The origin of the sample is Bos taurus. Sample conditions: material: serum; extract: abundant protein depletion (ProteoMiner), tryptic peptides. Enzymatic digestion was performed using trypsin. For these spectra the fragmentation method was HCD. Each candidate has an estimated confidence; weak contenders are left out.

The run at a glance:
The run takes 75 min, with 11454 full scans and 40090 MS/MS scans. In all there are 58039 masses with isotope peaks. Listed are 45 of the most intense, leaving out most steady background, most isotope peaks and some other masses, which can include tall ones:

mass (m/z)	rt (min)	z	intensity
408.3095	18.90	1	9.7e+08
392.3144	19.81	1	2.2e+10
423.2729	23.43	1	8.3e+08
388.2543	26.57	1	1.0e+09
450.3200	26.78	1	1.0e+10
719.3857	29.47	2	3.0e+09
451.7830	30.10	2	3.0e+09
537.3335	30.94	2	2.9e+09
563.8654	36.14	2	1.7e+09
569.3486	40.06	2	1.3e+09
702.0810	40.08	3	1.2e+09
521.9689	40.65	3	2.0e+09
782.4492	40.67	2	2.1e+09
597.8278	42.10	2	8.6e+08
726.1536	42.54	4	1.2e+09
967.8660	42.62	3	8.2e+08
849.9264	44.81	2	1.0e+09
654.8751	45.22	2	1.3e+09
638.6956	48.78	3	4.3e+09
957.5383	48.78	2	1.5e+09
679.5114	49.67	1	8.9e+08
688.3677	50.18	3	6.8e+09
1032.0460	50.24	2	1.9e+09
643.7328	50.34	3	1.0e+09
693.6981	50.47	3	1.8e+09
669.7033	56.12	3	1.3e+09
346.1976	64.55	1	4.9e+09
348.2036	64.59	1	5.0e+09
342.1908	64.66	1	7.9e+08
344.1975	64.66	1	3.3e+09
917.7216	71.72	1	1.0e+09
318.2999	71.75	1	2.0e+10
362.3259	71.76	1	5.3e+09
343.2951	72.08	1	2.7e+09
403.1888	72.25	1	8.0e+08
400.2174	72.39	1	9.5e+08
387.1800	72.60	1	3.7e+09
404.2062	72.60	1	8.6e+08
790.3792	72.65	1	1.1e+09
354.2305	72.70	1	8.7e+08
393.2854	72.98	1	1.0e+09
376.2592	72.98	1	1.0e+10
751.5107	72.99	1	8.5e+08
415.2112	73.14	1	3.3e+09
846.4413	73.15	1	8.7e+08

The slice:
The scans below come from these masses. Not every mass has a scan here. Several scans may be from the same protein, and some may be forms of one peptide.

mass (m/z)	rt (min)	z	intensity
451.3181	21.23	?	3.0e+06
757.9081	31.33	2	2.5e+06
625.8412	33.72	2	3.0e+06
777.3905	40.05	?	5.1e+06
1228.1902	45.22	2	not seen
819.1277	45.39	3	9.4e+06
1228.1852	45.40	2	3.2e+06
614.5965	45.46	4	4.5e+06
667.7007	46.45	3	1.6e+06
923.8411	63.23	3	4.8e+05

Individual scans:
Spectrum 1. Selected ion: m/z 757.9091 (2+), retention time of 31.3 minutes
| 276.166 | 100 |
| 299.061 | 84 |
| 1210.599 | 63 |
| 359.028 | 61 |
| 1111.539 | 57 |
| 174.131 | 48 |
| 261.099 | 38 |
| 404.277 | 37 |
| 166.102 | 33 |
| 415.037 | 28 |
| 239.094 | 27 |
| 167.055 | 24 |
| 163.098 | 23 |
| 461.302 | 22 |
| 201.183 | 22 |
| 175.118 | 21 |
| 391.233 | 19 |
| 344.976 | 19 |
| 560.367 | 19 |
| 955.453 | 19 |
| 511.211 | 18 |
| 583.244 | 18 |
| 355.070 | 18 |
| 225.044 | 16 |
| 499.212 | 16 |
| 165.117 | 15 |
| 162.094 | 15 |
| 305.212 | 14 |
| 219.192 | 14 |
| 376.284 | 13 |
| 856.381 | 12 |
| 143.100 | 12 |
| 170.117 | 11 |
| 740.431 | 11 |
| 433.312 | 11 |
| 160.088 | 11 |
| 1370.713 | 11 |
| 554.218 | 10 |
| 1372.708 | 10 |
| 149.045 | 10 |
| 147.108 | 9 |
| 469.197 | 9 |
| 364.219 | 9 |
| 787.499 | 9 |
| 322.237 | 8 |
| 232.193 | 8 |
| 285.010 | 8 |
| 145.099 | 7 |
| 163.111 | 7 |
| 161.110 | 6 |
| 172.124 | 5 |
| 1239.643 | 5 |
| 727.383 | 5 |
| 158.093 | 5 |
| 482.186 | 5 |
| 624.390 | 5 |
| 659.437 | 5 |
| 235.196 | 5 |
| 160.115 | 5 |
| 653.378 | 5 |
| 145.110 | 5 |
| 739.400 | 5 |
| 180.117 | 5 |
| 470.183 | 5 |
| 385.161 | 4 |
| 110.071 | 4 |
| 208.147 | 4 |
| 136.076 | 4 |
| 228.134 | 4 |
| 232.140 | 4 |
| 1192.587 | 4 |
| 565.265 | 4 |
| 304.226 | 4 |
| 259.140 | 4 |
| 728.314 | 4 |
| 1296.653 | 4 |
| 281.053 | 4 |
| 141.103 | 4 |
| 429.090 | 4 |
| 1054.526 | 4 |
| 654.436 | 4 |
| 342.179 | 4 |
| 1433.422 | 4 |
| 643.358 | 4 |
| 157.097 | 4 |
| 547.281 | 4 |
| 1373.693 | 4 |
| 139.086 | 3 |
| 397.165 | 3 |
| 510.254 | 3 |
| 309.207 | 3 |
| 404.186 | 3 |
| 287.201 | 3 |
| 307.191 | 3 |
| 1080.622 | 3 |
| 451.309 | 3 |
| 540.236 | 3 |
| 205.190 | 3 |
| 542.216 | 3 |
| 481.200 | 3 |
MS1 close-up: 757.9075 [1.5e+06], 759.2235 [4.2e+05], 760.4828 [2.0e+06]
Likeliest peptide: (+304.21)-VGVVQYSSDTR 99%
Peak annotations: y1 at 175.12, y2 at 276.17, y5 at 565.27, y6 at 728.31, y7 at 856.38, y8 at 955.45, y9 at 1054.53, y10 at 1111.54, b1 at 404.28, b2 at 461.30, b3 at 560.37, b4 at 659.44, b5 at 787.50, b9 at 1239.64, y1-NH3 at 158.09, y2-NH3 at 259.14, a1 at 376.28, a2 at 433.31, imm Y at 136.08, whole tag at 305.21

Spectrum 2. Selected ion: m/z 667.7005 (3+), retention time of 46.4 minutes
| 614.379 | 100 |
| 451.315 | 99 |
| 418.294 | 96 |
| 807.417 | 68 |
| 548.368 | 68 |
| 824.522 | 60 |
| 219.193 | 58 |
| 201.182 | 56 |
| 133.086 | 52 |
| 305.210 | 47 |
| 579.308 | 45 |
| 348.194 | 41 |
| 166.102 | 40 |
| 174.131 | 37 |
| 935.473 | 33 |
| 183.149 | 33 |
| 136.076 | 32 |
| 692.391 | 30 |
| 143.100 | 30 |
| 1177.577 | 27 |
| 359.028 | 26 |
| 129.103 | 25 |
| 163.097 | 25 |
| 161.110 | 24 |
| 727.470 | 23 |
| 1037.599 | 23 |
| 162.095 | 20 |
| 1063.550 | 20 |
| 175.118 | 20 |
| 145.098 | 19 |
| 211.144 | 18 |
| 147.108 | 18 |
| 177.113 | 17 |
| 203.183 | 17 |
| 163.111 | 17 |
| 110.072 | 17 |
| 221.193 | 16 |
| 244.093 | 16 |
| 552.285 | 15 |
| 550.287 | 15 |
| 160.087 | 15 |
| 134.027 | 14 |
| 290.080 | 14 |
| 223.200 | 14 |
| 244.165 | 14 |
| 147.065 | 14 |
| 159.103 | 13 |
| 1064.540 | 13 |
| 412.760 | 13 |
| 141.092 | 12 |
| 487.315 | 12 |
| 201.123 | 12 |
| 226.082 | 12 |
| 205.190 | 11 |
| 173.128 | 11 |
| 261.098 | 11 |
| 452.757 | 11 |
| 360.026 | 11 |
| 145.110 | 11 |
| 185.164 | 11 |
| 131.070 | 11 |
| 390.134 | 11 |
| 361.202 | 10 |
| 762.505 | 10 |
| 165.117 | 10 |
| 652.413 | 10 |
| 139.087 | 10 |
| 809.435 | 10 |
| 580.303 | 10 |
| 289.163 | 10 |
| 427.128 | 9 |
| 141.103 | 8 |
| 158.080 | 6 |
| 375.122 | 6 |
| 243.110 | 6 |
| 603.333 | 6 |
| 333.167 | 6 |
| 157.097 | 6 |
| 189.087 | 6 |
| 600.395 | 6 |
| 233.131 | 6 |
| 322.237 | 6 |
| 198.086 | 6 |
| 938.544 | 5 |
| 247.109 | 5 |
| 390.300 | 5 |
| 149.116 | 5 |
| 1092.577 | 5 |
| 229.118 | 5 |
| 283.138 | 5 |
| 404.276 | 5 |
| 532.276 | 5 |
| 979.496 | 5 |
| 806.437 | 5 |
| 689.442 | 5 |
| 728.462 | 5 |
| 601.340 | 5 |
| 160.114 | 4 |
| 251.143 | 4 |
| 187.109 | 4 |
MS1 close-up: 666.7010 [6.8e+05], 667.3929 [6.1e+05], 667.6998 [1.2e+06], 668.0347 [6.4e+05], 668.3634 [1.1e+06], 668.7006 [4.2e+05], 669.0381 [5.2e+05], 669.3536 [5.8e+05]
Likeliest peptide: [+304.2054]-IC[+58.0055]LDQQNPLYK[+304.2054] 90%
Peak annotations: y1 at 451.32, y2 at 614.38, y4 at 824.52, y4++ at 412.76, b1 at 418.29, b2 at 579.31, b3 at 692.39, b4 at 807.42, b5 at 935.47, b7 at 1177.58, a1 at 390.30, int C[+58.0055]LD at 390.13, imm Y at 136.08, whole tag at 305.21

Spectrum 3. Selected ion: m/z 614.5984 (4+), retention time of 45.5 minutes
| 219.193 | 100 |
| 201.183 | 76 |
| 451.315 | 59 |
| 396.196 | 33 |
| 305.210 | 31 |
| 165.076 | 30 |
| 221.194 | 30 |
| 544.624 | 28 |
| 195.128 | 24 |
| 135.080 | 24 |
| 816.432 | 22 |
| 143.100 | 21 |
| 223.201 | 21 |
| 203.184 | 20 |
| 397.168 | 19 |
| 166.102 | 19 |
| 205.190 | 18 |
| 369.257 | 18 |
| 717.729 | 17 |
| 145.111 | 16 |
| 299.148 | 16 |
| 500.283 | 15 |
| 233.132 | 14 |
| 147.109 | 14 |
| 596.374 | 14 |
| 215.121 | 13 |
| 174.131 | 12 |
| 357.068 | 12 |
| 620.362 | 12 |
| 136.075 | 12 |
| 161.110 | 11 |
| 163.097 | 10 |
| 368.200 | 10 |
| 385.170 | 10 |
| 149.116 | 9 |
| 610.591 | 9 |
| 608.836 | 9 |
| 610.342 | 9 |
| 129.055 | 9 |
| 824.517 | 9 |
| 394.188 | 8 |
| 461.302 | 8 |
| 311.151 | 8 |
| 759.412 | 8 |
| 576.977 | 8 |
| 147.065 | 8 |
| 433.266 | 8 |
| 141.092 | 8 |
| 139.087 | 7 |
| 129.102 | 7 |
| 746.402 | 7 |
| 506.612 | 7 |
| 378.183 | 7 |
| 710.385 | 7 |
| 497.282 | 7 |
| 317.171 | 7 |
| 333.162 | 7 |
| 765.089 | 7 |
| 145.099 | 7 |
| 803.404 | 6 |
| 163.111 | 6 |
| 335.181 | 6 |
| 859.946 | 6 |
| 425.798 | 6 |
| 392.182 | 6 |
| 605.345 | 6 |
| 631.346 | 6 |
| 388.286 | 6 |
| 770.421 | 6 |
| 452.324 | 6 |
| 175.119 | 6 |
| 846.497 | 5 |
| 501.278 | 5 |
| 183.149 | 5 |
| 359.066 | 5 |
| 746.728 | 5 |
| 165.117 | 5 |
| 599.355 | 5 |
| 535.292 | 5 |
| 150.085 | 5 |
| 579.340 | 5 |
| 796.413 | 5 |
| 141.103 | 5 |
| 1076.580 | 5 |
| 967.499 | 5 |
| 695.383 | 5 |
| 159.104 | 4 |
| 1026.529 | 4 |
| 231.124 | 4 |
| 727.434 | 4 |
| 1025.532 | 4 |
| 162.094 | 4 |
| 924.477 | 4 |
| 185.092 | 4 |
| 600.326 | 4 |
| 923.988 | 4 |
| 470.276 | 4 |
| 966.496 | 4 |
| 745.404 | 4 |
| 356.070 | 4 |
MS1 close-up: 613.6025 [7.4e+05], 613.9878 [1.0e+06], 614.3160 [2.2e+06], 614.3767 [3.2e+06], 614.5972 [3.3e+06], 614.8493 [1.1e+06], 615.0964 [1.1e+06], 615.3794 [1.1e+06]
Likeliest peptide: (+304.21)-K(+304.21)IC(+58.01)LDQQNPLYK(+304.21) with a sodium ion in place of a proton (+21.982 Da) (unlocalised) 40%; other 60%
Peak annotations: y1 at 451.32, y4 at 824.52, y10++ at 803.40, y11++ at 859.95, b1++ at 369.26, b2++ at 425.80, b5++ at 631.35, b6++ at 695.38, b7++ at 759.41, b8++ at 816.43, precursor-NH3++++ at 610.34, imm Y at 136.08, whole tag at 305.21, precursor-NH3++++ isotope at 610.59

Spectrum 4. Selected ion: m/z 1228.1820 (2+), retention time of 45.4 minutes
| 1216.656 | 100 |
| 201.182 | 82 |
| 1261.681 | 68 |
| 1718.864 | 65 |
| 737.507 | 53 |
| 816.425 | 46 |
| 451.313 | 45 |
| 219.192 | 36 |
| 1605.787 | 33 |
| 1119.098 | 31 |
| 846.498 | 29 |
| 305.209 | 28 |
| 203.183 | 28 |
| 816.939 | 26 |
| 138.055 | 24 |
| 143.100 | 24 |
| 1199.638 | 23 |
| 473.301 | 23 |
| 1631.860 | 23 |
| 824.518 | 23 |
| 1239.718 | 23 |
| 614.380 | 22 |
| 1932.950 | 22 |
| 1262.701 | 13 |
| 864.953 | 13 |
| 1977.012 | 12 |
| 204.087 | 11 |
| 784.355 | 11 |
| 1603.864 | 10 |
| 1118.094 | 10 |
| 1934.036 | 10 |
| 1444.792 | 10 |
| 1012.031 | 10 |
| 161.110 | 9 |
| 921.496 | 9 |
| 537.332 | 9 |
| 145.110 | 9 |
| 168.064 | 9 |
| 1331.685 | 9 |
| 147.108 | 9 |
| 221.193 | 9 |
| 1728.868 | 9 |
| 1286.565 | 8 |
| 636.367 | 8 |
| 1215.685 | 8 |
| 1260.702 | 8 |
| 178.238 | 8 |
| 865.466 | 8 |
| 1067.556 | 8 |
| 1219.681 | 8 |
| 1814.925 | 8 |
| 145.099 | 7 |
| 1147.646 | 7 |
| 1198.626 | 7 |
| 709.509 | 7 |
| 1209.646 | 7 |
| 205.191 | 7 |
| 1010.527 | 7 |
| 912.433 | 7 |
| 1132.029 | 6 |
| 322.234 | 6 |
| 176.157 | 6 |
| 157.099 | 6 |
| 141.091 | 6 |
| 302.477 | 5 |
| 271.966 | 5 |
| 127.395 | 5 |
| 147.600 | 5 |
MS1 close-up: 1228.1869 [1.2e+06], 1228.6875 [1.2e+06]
Likeliest peptide: (+304.21)-K(+304.21)IC(+58.01)LDQQNPLYK(+304.21) with a sodium ion in place of a proton (+21.982 Da); the site is not settled 40%; other 60%
Peak annotations: y1 at 451.31, y2 at 614.38, y4 at 824.52, y8 at 1331.69, y9 at 1444.79, y10 at 1605.79, y11 at 1718.86, b1 at 737.51, b5 at 1261.68, b8 at 1631.86, b8++ at 816.43, b9++ at 864.95, b10++ at 921.50, a1 at 709.51, a8 at 1603.86, precursor-NH3++ at 1219.68

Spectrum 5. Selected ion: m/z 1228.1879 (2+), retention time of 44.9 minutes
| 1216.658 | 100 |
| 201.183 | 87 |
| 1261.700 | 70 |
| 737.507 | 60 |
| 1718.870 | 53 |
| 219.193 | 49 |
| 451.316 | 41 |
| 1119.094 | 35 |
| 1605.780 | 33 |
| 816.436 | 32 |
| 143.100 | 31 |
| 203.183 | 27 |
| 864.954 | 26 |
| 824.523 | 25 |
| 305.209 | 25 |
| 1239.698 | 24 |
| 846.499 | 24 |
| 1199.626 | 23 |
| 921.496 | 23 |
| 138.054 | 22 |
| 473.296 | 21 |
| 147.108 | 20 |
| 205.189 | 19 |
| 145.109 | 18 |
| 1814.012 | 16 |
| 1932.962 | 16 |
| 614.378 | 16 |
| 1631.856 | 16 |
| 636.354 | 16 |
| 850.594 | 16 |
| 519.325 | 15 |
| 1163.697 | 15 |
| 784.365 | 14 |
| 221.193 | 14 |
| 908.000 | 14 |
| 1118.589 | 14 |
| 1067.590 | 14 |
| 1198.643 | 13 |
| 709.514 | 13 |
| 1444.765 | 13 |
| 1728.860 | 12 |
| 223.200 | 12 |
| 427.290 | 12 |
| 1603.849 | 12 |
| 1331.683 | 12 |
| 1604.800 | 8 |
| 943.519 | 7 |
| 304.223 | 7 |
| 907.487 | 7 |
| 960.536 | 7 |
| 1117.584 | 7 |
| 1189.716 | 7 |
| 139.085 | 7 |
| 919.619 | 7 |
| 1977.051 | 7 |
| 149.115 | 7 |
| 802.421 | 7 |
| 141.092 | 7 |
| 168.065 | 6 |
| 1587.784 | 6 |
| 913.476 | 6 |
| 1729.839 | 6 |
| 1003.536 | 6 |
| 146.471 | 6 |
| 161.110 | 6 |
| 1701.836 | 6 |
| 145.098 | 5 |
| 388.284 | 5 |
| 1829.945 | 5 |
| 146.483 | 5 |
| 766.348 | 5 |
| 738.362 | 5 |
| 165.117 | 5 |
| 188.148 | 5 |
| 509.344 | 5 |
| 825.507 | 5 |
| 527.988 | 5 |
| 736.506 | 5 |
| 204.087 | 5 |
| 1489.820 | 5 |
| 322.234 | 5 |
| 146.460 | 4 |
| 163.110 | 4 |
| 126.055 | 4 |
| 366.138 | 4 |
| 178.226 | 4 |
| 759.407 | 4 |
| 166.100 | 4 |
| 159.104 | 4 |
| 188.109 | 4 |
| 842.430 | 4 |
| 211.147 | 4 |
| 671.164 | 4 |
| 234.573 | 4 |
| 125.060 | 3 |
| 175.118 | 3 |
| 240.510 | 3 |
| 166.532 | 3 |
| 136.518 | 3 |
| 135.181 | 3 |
Likeliest peptide: (+304.21)-K(+304.21)IC(+58.01)LDQQNPLYK(+304.21) + a sodium ion in place of a proton (+21.982 Da) (site open) 40%; other 60%
Peak annotations: y1 at 451.32, y2 at 614.38, y4 at 824.52, y8 at 1331.68, y9 at 1444.77, y10 at 1605.78, y11 at 1718.87, b1 at 737.51, b2 at 850.59, b5 at 1261.70, b7++ at 759.41, b8 at 1631.86, b8++ at 816.44, b9++ at 864.95, b10++ at 921.50, y10-H2O at 1587.78, y11-NH3 at 1701.84, a1 at 709.51, whole tag at 305.21

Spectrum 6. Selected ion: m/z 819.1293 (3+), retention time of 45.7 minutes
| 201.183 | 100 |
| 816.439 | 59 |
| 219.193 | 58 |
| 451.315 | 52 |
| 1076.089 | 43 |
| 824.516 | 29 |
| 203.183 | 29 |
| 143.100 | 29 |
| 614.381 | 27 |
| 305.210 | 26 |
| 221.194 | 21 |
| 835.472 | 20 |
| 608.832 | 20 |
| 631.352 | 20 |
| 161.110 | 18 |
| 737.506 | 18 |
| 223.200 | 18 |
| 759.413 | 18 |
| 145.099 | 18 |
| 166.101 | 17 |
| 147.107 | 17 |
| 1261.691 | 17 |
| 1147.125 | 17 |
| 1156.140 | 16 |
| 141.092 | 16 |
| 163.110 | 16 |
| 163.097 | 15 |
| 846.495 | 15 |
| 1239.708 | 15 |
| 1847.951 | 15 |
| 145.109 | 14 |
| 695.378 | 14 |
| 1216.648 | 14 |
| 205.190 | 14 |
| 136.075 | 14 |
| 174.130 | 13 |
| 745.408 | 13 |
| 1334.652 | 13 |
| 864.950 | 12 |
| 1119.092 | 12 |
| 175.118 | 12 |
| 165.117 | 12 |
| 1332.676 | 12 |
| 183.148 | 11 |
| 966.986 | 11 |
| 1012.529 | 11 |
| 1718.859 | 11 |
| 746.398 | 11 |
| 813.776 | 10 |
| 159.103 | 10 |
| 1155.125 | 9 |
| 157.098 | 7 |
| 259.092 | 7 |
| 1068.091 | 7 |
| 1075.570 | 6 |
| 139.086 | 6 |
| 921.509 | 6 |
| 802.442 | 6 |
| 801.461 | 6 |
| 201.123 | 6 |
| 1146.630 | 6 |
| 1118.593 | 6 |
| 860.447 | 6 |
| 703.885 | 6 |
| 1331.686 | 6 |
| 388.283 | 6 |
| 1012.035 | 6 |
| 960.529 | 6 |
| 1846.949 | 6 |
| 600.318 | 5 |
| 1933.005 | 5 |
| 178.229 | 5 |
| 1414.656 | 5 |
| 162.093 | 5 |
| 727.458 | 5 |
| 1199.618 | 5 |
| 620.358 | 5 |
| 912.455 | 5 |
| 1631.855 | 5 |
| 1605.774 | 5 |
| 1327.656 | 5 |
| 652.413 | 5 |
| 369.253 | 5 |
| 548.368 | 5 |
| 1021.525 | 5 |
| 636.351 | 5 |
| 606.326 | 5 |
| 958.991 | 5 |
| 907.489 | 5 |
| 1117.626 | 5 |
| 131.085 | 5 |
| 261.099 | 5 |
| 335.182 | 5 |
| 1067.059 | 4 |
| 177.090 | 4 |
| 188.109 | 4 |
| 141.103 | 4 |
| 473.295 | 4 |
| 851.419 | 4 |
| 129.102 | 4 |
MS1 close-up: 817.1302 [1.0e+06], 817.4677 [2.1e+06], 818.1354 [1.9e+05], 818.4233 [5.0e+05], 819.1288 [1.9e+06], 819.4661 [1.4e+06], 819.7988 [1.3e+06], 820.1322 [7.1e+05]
Likeliest peptide: no reliable match

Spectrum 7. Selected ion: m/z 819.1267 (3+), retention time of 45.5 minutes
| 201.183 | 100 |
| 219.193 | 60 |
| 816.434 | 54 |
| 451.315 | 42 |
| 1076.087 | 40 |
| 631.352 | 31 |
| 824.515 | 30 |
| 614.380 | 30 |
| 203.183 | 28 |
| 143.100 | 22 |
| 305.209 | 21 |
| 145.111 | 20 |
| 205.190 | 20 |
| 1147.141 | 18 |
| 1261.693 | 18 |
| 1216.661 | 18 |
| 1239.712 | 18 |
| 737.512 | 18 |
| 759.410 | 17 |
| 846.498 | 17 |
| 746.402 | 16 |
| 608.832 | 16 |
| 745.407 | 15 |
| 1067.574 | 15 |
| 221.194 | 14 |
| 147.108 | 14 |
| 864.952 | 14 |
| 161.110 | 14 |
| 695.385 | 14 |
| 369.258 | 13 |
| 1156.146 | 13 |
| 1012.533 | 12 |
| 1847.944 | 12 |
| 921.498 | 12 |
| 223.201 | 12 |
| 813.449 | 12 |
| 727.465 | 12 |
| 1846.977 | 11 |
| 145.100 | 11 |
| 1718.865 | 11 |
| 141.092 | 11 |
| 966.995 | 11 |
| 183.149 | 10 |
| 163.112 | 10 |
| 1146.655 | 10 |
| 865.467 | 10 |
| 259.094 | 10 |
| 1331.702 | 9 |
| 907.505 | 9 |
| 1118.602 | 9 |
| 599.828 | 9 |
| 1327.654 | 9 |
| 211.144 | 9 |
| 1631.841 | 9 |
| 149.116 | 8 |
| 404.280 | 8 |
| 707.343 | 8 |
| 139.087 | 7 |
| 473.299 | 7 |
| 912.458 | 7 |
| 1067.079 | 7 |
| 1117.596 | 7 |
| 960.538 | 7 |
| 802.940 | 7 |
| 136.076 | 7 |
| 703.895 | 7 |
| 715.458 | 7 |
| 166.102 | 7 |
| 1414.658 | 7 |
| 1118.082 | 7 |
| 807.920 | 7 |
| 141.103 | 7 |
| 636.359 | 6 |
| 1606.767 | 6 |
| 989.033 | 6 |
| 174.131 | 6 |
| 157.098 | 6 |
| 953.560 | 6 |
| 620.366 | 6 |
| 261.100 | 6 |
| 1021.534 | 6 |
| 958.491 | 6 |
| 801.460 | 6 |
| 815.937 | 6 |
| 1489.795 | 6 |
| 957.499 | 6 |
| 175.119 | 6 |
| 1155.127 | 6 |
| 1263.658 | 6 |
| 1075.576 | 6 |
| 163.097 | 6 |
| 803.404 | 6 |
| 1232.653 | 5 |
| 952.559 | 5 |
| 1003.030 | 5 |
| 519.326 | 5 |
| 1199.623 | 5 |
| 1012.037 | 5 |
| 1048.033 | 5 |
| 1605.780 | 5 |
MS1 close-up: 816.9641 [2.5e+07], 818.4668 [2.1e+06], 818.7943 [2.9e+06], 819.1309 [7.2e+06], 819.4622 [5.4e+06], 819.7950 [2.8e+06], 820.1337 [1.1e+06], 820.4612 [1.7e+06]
Likeliest peptide: no confident match

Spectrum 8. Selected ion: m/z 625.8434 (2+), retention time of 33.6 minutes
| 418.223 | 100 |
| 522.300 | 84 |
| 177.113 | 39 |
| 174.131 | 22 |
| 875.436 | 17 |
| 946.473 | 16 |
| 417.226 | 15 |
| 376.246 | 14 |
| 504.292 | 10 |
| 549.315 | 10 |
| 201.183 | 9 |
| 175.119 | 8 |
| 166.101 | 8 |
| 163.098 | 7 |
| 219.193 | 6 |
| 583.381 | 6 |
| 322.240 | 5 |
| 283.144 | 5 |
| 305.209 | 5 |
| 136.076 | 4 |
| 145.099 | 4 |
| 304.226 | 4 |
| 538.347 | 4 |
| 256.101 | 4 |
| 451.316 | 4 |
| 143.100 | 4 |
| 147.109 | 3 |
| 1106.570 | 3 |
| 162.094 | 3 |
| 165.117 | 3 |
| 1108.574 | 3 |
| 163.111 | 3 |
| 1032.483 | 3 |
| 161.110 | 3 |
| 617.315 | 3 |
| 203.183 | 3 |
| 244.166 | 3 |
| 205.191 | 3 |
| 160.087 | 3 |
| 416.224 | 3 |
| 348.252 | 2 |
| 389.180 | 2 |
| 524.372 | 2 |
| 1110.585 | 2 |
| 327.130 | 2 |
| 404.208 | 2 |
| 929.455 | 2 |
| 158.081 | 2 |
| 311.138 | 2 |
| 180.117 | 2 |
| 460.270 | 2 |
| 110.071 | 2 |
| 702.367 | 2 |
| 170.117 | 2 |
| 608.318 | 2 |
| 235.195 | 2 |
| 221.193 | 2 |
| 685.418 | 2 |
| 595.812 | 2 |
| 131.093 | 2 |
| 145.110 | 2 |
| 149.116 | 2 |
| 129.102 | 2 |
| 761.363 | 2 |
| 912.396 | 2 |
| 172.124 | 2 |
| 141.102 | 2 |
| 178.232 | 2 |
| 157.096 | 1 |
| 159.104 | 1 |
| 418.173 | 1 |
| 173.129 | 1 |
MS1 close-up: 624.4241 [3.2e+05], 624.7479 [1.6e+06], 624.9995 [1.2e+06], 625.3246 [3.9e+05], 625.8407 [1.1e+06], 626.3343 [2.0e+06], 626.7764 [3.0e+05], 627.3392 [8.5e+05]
Likeliest peptide: (+304.21)-APNDFNLR 85%; other 15%
Peak annotations: y1 at 175.12, y4 at 549.32, y7 at 875.44, b1 at 376.25, b4 at 702.37, y6-NH3 at 761.36, a1 at 348.25

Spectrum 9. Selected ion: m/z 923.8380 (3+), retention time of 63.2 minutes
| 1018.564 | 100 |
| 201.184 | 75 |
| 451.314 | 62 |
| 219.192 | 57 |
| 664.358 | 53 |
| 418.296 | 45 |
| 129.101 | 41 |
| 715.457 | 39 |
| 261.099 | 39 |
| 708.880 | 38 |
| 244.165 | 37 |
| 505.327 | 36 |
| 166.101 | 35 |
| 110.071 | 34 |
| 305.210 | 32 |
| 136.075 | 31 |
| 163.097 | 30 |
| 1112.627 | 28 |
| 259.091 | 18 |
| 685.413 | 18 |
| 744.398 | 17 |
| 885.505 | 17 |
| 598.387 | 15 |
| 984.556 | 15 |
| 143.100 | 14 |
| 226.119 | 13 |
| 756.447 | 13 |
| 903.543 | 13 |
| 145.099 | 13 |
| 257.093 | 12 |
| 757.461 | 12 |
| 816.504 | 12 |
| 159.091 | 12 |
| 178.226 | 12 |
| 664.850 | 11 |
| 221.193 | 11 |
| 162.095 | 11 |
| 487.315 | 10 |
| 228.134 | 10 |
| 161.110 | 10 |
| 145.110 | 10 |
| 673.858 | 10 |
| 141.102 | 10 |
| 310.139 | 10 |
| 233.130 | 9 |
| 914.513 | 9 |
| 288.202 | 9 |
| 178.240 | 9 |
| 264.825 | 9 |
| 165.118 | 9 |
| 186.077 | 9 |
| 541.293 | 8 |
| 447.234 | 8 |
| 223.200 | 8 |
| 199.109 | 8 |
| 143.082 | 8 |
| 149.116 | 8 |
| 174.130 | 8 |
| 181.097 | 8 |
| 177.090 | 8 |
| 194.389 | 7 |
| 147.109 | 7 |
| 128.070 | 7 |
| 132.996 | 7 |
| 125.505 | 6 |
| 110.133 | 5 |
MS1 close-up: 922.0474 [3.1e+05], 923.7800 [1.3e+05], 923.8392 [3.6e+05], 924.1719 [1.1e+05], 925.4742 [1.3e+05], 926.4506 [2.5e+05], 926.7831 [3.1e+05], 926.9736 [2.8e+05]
Likeliest peptide: (+304.21)-LSPITSDPTEAAAVGAVEASFK(+304.21) 99%
Peak annotations: y1 at 451.31, y2 at 598.39, y3 at 685.41, y4 at 756.45, y5 at 885.51, y6 at 984.56, y8 at 1112.63, b1 at 418.30, b2 at 505.33, b4 at 715.46, b5 at 816.50, b6 at 903.54, b7 at 1018.56, b2-H2O at 487.32, int AVG at 228.13, whole tag at 305.21

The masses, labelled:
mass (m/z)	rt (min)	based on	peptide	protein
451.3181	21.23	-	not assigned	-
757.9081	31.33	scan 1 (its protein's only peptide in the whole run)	(+304.21)-VGVVQYSSDTR	COL12A1 (rests on one peptide)
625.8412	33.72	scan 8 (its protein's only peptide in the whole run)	(+304.21)-APNDFNLR	PYGL (rests on one peptide)
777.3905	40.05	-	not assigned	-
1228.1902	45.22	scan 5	(+304.21)-K(+304.21)IC(+58.01)LDQQNPLYK(+304.21) and a sodium ion in place of a proton (+21.982 Da), position not fixed by the fragments (only a guess)	PPBP, if the peptide is right
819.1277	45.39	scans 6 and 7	not assigned	-
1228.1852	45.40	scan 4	(+304.21)-K(+304.21)IC(+58.01)LDQQNPLYK(+304.21) with a sodium ion in place of a proton (+21.982 Da) (unlocalised) (only a guess)	PPBP, if the peptide is right
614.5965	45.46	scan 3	(+304.21)-K(+304.21)IC(+58.01)LDQQNPLYK(+304.21), carrying a sodium ion in place of a proton (+21.982 Da) at an undetermined site (only a guess)	PPBP, if the peptide is right
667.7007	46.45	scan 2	[+304.2054]-IC[+58.0055]LDQQNPLYK[+304.2054]	PPBP
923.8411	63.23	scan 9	(+304.21)-LSPITSDPTEAAAVGAVEASFK(+304.21)	PKM2